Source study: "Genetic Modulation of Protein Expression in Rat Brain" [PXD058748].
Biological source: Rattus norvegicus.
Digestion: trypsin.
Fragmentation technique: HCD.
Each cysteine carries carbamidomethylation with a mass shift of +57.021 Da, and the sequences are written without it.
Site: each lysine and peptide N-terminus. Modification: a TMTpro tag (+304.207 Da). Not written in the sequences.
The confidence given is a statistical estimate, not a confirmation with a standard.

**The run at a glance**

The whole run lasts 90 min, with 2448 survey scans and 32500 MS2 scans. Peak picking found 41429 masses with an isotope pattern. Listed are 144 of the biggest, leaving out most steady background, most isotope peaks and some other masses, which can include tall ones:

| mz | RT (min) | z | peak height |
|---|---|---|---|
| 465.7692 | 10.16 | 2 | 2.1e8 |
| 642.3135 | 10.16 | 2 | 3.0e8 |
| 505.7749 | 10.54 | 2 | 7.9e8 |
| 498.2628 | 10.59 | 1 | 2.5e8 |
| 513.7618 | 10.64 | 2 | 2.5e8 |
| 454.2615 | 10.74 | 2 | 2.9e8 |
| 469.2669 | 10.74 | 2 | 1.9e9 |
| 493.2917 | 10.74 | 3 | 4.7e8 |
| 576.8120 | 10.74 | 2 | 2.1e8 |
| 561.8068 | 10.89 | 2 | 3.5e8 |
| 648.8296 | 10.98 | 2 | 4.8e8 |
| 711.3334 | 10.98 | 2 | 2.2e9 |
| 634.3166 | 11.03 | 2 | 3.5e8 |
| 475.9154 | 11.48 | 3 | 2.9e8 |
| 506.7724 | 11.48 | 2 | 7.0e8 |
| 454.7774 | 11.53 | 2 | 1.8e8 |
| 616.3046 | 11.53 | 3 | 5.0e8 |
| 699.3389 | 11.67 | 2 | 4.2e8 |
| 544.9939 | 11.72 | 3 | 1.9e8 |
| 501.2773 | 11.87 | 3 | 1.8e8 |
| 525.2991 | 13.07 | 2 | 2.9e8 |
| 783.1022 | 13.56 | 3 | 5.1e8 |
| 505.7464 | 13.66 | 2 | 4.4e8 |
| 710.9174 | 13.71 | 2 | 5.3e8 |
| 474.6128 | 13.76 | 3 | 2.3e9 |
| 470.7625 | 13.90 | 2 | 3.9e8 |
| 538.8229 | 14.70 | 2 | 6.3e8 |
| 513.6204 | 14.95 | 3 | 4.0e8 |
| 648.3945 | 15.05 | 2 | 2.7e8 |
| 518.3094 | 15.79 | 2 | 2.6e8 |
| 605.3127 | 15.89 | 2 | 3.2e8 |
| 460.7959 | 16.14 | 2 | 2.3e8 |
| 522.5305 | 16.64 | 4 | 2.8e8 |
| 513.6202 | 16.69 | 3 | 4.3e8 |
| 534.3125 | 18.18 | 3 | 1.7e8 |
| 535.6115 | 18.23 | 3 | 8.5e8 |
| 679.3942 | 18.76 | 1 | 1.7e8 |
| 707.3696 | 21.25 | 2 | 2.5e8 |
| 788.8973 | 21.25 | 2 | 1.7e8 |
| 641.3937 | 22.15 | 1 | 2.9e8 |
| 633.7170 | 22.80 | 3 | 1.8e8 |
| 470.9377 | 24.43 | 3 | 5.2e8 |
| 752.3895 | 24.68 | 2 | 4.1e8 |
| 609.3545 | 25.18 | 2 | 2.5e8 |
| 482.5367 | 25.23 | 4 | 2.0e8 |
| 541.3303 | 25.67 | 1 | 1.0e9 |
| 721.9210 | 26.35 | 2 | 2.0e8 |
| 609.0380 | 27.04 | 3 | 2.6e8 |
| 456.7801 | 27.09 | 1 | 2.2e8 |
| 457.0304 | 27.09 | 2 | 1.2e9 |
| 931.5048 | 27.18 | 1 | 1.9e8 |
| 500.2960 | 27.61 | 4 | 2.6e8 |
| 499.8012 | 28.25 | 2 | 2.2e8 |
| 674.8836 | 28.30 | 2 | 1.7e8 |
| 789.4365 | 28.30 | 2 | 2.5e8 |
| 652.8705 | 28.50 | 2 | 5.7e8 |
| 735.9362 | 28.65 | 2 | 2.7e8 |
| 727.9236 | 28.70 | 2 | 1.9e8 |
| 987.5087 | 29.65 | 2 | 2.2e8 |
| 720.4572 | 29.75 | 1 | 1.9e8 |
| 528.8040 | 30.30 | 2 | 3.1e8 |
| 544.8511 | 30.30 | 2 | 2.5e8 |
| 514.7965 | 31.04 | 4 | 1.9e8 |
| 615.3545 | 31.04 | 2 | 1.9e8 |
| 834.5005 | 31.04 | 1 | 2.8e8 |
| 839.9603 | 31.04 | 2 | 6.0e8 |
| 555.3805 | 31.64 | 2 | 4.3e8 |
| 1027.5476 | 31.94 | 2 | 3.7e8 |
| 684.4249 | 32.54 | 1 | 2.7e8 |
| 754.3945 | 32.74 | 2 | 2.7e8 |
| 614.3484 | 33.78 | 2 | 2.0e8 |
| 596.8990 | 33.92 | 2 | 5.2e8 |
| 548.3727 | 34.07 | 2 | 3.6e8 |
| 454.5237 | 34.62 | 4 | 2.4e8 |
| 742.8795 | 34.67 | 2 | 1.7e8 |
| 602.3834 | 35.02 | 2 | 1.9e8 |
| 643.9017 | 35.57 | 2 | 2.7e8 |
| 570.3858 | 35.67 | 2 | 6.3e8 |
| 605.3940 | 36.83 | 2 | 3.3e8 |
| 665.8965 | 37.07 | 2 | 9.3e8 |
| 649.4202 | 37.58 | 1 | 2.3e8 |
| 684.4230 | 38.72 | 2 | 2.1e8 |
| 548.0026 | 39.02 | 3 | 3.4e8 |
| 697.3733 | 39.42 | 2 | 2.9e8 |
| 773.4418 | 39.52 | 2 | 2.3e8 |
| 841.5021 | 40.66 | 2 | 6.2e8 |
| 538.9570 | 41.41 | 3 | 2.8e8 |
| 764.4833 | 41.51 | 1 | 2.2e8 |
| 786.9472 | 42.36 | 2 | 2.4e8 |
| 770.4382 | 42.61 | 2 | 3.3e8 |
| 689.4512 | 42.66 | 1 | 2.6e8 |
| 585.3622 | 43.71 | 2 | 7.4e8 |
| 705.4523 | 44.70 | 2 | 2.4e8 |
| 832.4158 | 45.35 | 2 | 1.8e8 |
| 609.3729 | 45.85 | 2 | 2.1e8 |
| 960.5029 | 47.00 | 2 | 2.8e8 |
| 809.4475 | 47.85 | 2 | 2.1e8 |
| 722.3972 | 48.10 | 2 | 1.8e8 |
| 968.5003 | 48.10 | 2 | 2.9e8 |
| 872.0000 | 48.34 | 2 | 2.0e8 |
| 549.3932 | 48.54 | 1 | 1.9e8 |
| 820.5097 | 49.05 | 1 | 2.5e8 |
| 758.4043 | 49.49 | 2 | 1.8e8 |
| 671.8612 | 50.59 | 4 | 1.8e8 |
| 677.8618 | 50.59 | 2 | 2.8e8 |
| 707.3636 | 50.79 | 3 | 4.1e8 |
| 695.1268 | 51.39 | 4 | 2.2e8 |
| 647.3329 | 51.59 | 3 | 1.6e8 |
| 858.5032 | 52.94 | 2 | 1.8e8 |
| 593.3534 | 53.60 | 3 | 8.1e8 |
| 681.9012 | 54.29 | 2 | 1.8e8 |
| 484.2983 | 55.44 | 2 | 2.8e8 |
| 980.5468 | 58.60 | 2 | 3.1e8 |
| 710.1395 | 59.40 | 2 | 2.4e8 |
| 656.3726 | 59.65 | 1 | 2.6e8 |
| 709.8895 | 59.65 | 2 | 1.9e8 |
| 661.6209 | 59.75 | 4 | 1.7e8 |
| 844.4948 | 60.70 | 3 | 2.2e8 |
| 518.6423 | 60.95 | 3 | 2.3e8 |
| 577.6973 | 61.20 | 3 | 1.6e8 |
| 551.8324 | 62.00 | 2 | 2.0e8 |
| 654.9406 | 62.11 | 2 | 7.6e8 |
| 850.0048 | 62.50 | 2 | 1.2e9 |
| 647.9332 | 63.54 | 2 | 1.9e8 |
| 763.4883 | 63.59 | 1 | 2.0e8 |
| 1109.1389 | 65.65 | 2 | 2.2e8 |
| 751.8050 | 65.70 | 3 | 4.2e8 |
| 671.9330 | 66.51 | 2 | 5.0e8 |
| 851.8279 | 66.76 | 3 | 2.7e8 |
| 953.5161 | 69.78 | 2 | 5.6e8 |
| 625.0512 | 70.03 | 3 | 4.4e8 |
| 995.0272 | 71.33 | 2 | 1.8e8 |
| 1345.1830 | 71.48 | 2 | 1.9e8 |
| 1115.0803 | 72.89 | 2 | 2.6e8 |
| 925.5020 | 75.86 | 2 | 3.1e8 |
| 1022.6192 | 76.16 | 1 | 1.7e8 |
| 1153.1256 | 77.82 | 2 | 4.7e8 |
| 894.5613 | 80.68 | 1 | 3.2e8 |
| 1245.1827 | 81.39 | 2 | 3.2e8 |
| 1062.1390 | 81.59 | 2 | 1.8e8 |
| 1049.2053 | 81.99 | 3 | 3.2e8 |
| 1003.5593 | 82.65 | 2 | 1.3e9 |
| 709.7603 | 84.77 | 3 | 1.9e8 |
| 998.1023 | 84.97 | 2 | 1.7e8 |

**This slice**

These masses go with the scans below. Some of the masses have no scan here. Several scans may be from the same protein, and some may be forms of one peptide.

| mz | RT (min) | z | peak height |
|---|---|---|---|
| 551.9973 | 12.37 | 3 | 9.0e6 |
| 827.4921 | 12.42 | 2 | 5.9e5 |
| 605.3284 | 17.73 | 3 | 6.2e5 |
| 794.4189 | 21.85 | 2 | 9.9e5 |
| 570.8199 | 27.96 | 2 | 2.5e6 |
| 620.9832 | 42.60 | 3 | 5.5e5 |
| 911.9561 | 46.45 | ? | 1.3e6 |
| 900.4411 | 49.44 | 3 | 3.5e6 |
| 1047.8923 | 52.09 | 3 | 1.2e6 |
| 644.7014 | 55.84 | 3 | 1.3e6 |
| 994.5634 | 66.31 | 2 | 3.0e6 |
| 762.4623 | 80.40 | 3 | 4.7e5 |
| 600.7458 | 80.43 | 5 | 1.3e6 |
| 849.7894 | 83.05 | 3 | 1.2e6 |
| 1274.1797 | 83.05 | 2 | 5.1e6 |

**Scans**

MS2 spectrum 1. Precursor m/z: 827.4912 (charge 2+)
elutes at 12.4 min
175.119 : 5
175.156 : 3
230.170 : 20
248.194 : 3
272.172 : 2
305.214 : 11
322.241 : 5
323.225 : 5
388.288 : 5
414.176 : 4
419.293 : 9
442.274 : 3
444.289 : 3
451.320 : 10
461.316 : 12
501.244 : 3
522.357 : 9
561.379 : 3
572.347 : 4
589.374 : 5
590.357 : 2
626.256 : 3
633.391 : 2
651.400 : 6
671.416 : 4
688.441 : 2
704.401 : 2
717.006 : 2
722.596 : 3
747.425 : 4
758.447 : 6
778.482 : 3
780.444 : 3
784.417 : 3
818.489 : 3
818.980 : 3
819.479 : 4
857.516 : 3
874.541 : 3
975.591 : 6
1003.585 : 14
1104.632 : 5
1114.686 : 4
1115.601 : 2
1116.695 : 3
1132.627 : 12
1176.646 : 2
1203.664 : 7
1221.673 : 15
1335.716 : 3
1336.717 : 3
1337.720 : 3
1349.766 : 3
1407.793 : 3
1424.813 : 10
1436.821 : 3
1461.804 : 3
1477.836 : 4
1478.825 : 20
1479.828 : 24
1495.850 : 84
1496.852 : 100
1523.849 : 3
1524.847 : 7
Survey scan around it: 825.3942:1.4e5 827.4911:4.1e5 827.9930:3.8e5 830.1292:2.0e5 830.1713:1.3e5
Marked peaks: {"y1 +K": 451.320, "y2 +A": 522.357, "y3 +E": 651.400, "y4 +E": 780.444, "b1 +R": 461.316, "b2 +Q": 589.374, "b3 +V": 688.441, "b5 +SV": 874.541, "b6 +E": 1003.585, "b7 +E": 1132.627, "b8 +A": 1203.664, "y3-H2O": 633.391, "y8-NH3": 1176.646, "b2-NH3": 572.347, "b3-NH3": 671.416, "b4-NH3": 758.447, "b5-NH3": 857.516, "b7-NH3": 1115.601, "a2": 561.379, "a6": 975.591, "a7": 1104.632, "p-H2O++": 818.489, "p-NH3++": 818.980, "cleaved tag": 305.214, "p-NH3++ isotope": 819.479}
Rank 1: RQVSVEEAK (confidence 0.99)
From: Ras-related protein Ral-A (Rala, P63322)

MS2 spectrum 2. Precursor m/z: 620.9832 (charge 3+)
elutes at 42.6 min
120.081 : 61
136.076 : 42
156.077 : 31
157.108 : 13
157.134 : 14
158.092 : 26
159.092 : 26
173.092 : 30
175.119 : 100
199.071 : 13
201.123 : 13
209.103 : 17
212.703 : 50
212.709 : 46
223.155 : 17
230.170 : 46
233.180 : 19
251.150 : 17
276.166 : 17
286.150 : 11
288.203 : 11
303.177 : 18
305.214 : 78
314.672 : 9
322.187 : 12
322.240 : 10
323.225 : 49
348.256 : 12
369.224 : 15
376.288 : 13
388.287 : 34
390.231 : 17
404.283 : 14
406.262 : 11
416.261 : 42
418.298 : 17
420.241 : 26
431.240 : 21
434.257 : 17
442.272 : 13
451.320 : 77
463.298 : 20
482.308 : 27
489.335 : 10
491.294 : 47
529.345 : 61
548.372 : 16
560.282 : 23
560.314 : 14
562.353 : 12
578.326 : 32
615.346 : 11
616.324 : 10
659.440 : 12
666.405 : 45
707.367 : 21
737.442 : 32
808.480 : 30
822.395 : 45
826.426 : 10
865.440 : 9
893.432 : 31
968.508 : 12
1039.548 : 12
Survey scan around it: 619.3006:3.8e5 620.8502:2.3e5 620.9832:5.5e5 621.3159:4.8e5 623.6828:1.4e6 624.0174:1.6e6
Marked peaks: {"y1 +R": 175.119, "y2 +Q": 303.177, "y3 +I": 416.261, "y4 +L": 529.345, "y5 +H": 666.405, "y6 +A": 737.442, "y6++": 369.224, "y7 +A": 808.480, "y8 +C": 968.508, "y9 +A": 1039.548, "b1 +W": 491.294, "b2 +S": 578.326, "b3 +E": 707.367, "b4 +D": 822.395, "b5 +A": 893.432, "y1-H2O": 157.108, "y1-NH3": 158.092, "y2-NH3": 286.150, "b2-H2O": 560.314, "a1": 463.298, "a5": 865.440, "int. AHL": 322.187, "immonium W": 159.092, "cleaved tag": 305.214}
Rank 1: WSEDACAAHLIQR (confidence 0.99)
From: Dedicator of cyto-kinesis 1 (Dock1, A0ABK0LYE1)

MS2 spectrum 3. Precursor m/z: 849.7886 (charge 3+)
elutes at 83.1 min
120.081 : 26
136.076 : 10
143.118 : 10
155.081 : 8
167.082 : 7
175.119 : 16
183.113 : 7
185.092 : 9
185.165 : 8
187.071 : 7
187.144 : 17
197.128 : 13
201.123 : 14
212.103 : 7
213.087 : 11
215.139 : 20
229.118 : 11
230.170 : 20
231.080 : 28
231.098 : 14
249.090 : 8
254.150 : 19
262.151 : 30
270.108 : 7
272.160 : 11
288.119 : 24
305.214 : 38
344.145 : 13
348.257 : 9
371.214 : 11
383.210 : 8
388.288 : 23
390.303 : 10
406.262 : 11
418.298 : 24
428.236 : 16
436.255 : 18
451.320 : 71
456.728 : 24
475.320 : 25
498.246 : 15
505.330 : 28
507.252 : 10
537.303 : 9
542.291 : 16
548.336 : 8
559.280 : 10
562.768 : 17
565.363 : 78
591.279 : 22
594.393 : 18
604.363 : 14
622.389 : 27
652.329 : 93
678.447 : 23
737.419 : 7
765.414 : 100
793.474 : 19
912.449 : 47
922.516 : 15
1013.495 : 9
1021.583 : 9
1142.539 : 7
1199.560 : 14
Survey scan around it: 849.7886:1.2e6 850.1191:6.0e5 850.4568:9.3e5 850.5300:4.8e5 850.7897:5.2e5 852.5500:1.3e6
Marked peaks: {"y1 +K": 451.320, "y2 +N": 565.363, "y3 +I": 678.447, "y4 +D": 793.474, "y5 +E": 922.516, "y6 +V": 1021.583, "b1 +M": 436.255, "b2 +T": 537.303, "b3 +D": 652.329, "b4 +I": 765.414, "b5 +M[+15.9949]": 912.449, "b6 +T": 1013.495, "b7 +E": 1142.539, "b8 +G": 1199.560, "y2-NH3": 548.336, "a4": 737.419, "int. EG": 187.071, "int. IT-CO": 187.144, "int. IT-H2O": 197.128, "int. DI-CO": 201.123, "int. TE-H2O": 213.087, "int. IT": 215.139, "int. DI": 229.118, "int. M[+15.9949]T-H2O": 231.080, "int. TE": 231.098, "int. M[+15.9949]T": 249.090, "int. GIT-H2O": 254.150, "int. TEG-H2O": 270.108, "int. GIT": 272.160, "int. TEG": 288.119, "int. VED": 344.145, "cleaved tag": 305.214}
Rank 1: MTDIM[+15.9949]TEGITIVEDINK (confidence 0.99)
From: Syntaxin-binding protein 1 (Stxbp1, P61765)

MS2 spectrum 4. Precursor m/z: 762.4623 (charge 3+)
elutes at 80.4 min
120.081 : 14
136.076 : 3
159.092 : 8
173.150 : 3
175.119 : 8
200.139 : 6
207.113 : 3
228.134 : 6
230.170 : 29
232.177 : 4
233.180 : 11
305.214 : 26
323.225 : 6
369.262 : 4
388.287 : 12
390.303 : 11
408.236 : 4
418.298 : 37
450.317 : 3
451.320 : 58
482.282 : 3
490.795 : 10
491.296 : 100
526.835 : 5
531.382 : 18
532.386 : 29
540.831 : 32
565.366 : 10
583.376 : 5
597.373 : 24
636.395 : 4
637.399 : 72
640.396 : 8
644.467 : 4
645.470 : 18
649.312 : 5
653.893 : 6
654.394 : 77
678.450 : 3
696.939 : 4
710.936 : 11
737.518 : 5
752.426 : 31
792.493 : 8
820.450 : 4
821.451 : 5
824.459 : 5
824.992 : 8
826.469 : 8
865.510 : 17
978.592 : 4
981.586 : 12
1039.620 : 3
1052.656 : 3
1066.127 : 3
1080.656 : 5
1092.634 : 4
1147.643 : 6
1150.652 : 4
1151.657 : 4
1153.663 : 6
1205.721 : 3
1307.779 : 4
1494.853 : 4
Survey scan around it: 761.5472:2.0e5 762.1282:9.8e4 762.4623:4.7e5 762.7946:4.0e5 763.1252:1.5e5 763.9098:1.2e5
Marked peaks: {"y1 +K": 451.320, "y2 +W": 637.399, "y3 +D": 752.426, "y4 +L": 865.510, "y5 +I": 978.592, "y6 +N": 1092.634, "y7 +I": 1205.721, "b1 +K": 737.518, "b1++": 369.262, "b3 +ED": 981.586, "b3++": 491.296, "b4 +V": 1080.656, "b4++": 540.831, "b5++ +I": 597.373, "b6 +N": 1307.779, "b6++": 654.394, "b7++ +I": 710.936, "b9++ +LD": 824.992, "a4": 1052.656, "int. IN-CO": 200.139, "int. IN": 228.134, "immonium W": 159.092, "cleaved tag": 305.214}
Rank 1: KEDVINILDWK (confidence 0.99)
From: Iron-responsive element-binding protein 2 (Ireb2, Q62751)

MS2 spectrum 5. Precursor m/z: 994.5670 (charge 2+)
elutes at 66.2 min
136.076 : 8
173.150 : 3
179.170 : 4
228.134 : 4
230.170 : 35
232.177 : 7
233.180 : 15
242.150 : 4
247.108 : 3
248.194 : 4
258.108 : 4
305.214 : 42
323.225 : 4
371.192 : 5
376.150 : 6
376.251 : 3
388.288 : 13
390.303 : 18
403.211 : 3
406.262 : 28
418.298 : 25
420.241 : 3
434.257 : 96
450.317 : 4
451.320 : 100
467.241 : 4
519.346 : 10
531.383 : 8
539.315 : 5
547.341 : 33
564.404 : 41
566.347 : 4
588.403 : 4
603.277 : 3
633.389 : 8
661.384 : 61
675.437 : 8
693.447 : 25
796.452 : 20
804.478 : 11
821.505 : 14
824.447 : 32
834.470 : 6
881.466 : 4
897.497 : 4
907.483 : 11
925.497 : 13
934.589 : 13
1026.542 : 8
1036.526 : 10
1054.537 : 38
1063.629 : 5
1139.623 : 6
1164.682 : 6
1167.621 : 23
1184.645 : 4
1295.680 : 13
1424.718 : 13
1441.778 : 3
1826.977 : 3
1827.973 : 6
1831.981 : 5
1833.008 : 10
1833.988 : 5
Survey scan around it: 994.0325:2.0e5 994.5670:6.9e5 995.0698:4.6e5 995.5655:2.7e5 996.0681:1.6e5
Marked peaks: {"y1 +K": 451.320, "y2 +L": 564.404, "y3 +E": 693.447, "y4 +Q": 821.505, "y5 +L": 934.589, "y6 +E": 1063.629, "y7 +T": 1164.682, "y9 +NY": 1441.778, "b1 +E": 434.257, "b2 +L": 547.341, "b3 +N": 661.384, "b4 +Y": 824.447, "b5 +T": 925.497, "b6 +E": 1054.537, "b7 +L": 1167.621, "b8 +Q": 1295.680, "b9 +E": 1424.718, "y3-H2O": 675.437, "y4-NH3": 804.478, "b5-H2O": 907.483, "b6-H2O": 1036.526, "a1": 406.262, "a2": 519.346, "a3": 633.389, "a4": 796.452, "a5": 897.497, "a6": 1026.542, "a7": 1139.623, "int. LN": 228.134, "int. LQ": 242.150, "int. QE": 258.108, "int. ELQ": 371.192, "immonium Y": 136.076, "cleaved tag": 305.214}
Rank 1: ELNYTELQELK (confidence 0.99)
From: TBC1 domain family member 24 (Tbc1d24, A0A0G2K5B0)

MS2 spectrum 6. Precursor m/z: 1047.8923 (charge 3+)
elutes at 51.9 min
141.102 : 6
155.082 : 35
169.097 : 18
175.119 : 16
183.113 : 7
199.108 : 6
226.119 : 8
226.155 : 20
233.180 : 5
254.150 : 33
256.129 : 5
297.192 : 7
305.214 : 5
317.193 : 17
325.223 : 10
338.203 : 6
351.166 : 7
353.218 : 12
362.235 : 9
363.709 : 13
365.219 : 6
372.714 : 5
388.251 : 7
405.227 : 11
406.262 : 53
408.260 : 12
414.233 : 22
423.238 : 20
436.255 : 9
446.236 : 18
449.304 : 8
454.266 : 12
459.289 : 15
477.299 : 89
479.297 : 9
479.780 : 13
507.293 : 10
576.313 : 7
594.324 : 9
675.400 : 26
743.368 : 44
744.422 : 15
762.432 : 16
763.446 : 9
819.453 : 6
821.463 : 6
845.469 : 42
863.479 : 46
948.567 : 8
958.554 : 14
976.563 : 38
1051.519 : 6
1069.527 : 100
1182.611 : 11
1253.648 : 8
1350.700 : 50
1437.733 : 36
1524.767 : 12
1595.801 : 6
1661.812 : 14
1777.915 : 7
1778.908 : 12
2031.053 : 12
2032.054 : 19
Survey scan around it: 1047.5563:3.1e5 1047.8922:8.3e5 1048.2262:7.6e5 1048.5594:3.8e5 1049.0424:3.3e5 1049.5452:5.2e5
Marked peaks: {"y1 +R": 175.119, "y3 +AA": 317.193, "y4 +E": 446.236, "y7 +PAE": 743.368, "y10 +PTQ": 1069.527, "y11 +L": 1182.611, "y12 +A": 1253.648, "y13 +P": 1350.700, "y14 +S": 1437.733, "y15 +S": 1524.767, "y16 +A": 1595.801, "b1 +T": 406.262, "b2 +A": 477.299, "b4 +PT": 675.400, "b5 +S": 762.432, "b6 +T": 863.479, "b7 +I": 976.563, "y10-H2O": 1051.519, "y18-CH4SO": 1777.915, "y21-CH4SO": 2031.053, "b2-H2O": 459.289, "b5-H2O": 744.422, "b6-H2O": 845.469, "b7-H2O": 958.554, "a2": 449.304, "a7": 948.567, "int. AP-CO": 141.102, "int. PG": 155.082, "int. AP": 169.097, "int. PT": 199.108, "int. QP": 226.119, "int. PGV": 254.150, "int. SPA": 256.129, "int. PGVV": 353.218, "cleaved tag": 305.214, "y18-CH4SO isotope": 1778.908, "y21-CH4SO isotope": 2032.054}
Rank 1: TAPTSTIAPGVVM[+15.9949]ASSPALPTQPAEEAAR (confidence 0.90)
From: Cyclic AMP-responsive element-binding protein 1 (Creb1, P15337)

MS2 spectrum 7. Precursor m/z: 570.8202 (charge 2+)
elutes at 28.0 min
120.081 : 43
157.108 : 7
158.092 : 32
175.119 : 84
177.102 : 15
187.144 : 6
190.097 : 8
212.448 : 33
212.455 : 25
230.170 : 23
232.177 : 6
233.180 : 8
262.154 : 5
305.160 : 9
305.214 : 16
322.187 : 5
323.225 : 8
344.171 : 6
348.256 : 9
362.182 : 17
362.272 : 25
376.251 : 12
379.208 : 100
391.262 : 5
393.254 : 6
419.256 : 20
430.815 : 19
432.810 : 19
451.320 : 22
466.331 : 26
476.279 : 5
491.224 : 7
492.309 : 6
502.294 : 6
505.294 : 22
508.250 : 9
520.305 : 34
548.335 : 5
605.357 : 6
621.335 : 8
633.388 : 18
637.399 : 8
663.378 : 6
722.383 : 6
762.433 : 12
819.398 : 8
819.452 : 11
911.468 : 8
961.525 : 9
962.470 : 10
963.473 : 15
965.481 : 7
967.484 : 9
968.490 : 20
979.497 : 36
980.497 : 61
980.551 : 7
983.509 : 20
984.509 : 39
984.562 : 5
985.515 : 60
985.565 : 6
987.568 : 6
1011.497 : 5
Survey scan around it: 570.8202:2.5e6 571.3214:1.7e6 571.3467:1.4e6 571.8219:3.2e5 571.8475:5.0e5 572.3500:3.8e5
Marked peaks: {"y1 +R": 175.119, "y2 +F": 322.187, "y3 +G": 379.208, "y4 +E": 508.250, "y5 +L": 621.335, "y6 +T": 722.383, "b1 +N": 419.256, "b2 +T": 520.305, "b3 +L": 633.388, "b4 +E": 762.433, "b5 +G": 819.452, "y1-H2O": 157.108, "y1-NH3": 158.092, "y2-NH3": 305.160, "y3-NH3": 362.182, "y4-NH3": 491.224, "b2-H2O": 502.294, "a1": 391.262, "a2": 492.309, "immonium F": 120.081, "cleaved tag": 305.214}
Rank 1: NTLEGFR (confidence 0.99)
From: F-actin monooxygenase (Mical3, A0A8I6A4K7)

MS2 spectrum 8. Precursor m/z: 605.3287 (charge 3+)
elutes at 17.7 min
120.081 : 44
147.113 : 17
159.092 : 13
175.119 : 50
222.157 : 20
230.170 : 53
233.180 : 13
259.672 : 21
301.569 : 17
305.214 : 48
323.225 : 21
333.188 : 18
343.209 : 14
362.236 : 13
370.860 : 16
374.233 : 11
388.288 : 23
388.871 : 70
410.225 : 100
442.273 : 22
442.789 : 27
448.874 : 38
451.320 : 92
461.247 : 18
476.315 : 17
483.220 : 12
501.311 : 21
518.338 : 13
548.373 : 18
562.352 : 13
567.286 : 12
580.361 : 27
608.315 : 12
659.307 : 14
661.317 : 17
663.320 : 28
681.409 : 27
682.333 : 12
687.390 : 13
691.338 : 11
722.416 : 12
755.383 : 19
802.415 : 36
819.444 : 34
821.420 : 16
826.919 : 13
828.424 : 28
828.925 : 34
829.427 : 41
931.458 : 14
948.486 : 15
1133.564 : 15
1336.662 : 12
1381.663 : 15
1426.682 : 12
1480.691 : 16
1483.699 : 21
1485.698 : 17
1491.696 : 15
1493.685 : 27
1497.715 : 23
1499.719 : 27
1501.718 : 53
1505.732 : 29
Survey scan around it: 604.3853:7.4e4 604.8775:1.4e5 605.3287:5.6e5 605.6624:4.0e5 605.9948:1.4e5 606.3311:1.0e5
Marked peaks: {"y1 +K": 451.320, "y2 +E": 580.361, "y3 +T": 681.409, "y7+++": 370.860, "b1 +G": 362.236, "b2 +R": 518.338, "b2++": 259.672, "b4 +WD": 819.444, "b4++": 410.225, "b5 +E": 948.486, "b7 +AN": 1133.564, "b7++": 567.286, "b9++ +TE": 682.333, "y2-H2O": 562.352, "b2-NH3": 501.311, "b3-NH3": 687.390, "b4-NH3": 802.415, "b5-NH3": 931.458, "immonium W": 159.092, "cleaved tag": 305.214}
Rank 1: GRWDEANTEK (confidence 0.99)
From: Oxysterol-binding protein (Osbp2, D3ZHG4)

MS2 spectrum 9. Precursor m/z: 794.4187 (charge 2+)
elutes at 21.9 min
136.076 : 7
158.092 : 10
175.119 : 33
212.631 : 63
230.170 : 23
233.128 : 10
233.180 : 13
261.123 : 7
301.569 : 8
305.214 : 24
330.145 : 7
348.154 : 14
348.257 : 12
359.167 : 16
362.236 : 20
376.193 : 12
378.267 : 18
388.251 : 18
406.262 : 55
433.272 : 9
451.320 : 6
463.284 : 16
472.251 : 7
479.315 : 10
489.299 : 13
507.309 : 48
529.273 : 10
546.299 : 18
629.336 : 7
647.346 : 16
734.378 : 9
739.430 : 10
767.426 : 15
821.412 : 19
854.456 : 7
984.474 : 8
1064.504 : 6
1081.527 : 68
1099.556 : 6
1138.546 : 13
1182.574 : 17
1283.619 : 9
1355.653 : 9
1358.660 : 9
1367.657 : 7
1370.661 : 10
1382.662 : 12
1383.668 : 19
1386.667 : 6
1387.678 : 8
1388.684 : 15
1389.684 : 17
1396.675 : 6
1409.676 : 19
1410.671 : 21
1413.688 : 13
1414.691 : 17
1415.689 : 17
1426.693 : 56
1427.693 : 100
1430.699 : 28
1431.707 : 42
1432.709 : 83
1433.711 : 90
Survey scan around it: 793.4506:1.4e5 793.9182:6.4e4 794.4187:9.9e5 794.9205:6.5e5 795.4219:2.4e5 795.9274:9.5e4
Marked peaks: {"y1 +R": 175.119, "y4 +GGS": 376.193, "y6 +GL": 546.299, "y7 +T": 647.346, "y8 +S": 734.378, "y9 +S": 821.412, "y10 +Y": 984.474, "y11 +P": 1081.527, "y12 +T": 1182.574, "b1 +T": 406.262, "b2 +T": 507.309, "b4 +PY": 767.426, "b5 +S": 854.456, "b8 +STG": 1099.556, "y1-NH3": 158.092, "y4-NH3": 359.167, "y5-NH3": 472.251, "y6-NH3": 529.273, "y7-H2O": 629.336, "y11-NH3": 1064.504, "b2-H2O": 489.299, "a1": 378.267, "a2": 479.315, "a4": 739.430, "int. PYS-H2O": 330.145, "int. PYS": 348.154, "immonium Y": 136.076, "cleaved tag": 305.214}
Rank 1: TTPYSSTGLGGSR (confidence 0.99)
From: Phosphatase and actin regulator (Phactr2, A0A8I6AF00)

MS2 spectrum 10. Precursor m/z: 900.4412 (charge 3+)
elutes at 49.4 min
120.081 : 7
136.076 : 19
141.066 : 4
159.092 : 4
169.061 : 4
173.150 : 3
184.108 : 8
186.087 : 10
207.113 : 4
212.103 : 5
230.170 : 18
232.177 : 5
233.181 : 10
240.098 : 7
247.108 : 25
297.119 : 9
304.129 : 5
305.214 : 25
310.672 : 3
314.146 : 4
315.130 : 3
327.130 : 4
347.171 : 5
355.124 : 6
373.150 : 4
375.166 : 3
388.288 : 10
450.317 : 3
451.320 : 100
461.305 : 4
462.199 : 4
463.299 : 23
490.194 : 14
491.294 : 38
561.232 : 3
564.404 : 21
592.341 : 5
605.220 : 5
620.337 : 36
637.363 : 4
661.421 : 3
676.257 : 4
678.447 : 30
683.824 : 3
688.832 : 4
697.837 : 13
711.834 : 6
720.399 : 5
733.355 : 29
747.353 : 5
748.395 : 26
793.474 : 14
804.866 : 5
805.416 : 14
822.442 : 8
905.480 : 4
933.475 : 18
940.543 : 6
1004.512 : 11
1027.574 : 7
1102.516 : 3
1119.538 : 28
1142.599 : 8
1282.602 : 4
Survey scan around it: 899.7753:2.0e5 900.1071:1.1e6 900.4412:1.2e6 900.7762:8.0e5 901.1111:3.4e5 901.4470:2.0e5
Marked peaks: {"y1 +K": 451.320, "y2 +I": 564.404, "y3 +N": 678.447, "y4 +D": 793.474, "y5 +F": 940.543, "y6 +S": 1027.574, "y7 +D": 1142.599, "b1 +W": 491.294, "b2 +E": 620.337, "b3 +Q": 748.395, "b4 +G": 805.416, "b5 +Q": 933.475, "b6 +A": 1004.512, "b7 +D": 1119.538, "b8 +Y": 1282.602, "y3-NH3": 661.421, "b7-NH3": 1102.516, "a1": 463.299, "a2": 592.341, "a3": 720.399, "a5": 905.480, "int. QG": 186.087, "int. EQG-H2O": 297.119, "int. QGQ": 314.146, "int. EQG": 315.130, "immonium F": 120.081, "immonium Y": 136.076, "immonium W": 159.092, "cleaved tag": 305.214}
Rank 1: WEQGQADYM[+15.9949]GADSFDNIK (confidence 0.90)
From: Glycogenin-1 (Gyg1, O08730)

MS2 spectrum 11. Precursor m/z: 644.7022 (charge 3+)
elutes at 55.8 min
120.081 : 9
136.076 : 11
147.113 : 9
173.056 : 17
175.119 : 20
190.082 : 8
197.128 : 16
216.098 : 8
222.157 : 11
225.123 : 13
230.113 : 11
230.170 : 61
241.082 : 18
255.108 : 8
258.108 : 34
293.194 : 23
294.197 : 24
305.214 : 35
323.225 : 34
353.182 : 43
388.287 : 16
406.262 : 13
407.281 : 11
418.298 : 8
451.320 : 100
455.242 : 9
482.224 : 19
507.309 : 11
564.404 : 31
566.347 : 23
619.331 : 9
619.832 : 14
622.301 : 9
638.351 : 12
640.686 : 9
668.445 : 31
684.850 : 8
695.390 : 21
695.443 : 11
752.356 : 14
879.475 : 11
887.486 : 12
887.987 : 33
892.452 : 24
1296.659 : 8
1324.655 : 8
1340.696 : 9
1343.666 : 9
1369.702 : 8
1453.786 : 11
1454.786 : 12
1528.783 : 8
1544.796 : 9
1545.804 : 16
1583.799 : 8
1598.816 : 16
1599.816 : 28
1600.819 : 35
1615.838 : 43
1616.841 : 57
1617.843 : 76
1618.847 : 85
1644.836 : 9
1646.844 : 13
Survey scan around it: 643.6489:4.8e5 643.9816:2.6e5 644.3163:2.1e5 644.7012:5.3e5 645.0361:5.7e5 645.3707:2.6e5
Marked peaks: {"y1 +K": 451.320, "y2 +L": 564.404, "y3 +M": 695.443, "b1 +T": 406.262, "b2 +T": 507.309, "b3 +M": 638.351, "b5++ +RD": 455.242, "b8++ +LSQ": 619.331, "b9++ +M": 684.850, "b5-NH3": 892.452, "cleaved tag": 305.214}
Rank 1: TTMRDLSQMLK (confidence 0.99)
From: Syntaxin-binding protein 1 (Stxbp1, P61765)

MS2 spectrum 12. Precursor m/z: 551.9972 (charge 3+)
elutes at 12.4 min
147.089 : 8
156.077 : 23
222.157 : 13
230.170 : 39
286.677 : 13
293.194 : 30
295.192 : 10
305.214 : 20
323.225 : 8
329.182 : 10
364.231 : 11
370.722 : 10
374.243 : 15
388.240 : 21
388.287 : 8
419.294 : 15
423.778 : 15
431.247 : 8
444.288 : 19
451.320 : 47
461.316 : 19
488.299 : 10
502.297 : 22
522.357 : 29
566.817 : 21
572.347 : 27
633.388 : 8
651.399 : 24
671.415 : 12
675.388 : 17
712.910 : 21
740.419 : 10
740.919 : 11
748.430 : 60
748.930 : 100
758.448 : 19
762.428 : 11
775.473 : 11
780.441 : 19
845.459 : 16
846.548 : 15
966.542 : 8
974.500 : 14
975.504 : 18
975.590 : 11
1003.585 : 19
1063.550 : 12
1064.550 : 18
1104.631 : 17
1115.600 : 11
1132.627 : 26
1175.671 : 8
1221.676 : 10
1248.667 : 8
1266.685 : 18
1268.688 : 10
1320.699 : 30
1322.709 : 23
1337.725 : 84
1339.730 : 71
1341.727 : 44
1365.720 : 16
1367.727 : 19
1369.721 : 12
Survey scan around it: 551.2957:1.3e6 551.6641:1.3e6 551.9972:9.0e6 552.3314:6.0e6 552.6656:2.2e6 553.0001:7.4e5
Same neutral mass as scan 1, in a different charge state and at about the same time. Shared peaks include that scan's b1, b6, b7, y1, y2, y3 and y4.
Marked peaks: {"y1 +K": 451.320, "y2 +A": 522.357, "y3 +E": 651.399, "y4 +E": 780.441, "y6 +SV": 966.542, "b1 +R": 461.316, "b2++ +Q": 295.192, "b4 +VS": 775.473, "b4++": 388.240, "b6 +VE": 1003.585, "b6++": 502.297, "b7 +E": 1132.627, "b7++": 566.817, "y3-H2O": 633.388, "y4-H2O": 762.428, "b2-NH3": 572.347, "b2-NH3++": 286.677, "b3-NH3": 671.415, "b4-NH3": 758.448, "b7-NH3": 1115.600, "a6": 975.590, "a7": 1104.631, "cleaved tag": 305.214}
Rank 1: RQVSVEEAK (confidence 0.99)
From: Ras-related protein Ral-A (Rala, P63322)

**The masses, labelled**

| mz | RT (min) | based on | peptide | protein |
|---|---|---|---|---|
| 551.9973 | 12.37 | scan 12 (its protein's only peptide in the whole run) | RQVSVEEAK | Rala (rests on one peptide) |
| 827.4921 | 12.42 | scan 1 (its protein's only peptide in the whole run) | RQVSVEEAK | Rala (rests on one peptide) |
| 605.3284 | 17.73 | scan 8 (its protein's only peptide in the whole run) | GRWDEANTEK | Osbp2 (rests on one peptide) |
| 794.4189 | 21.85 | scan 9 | TTPYSSTGLGGSR | Phactr2 |
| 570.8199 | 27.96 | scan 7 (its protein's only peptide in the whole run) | NTLEGFR | Mical3 (rests on one peptide) |
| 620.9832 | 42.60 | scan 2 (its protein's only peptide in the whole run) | WSEDACAAHLIQR | Dock1 (rests on one peptide) |
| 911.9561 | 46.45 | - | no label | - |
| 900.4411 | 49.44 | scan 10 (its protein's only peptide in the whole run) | WEQGQADYM[+15.9949]GADSFDNIK | Gyg1 (rests on one peptide) |
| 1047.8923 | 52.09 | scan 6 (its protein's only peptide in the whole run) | TAPTSTIAPGVVM[+15.9949]ASSPALPTQPAEEAAR | Creb1 (rests on one peptide) |
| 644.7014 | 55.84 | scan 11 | TTMRDLSQMLK | Stxbp1 |
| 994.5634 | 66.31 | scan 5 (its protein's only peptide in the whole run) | ELNYTELQELK | Tbc1d24 (rests on one peptide) |
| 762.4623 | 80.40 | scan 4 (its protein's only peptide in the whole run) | KEDVINILDWK | Ireb2 (rests on one peptide) |
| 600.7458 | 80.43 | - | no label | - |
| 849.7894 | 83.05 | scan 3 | MTDIM[+15.9949]TEGITIVEDINK | Stxbp1 |
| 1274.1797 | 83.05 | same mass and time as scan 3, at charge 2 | MTDIM[+15.9949]TEGITIVEDINK | Stxbp1 |

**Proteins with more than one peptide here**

- Scans 3 and 11: 2 peptides of Syntaxin-binding protein 1 (Stxbp1, P61765). These scans cover residues 47-63 and 322-332 of its 594 residues.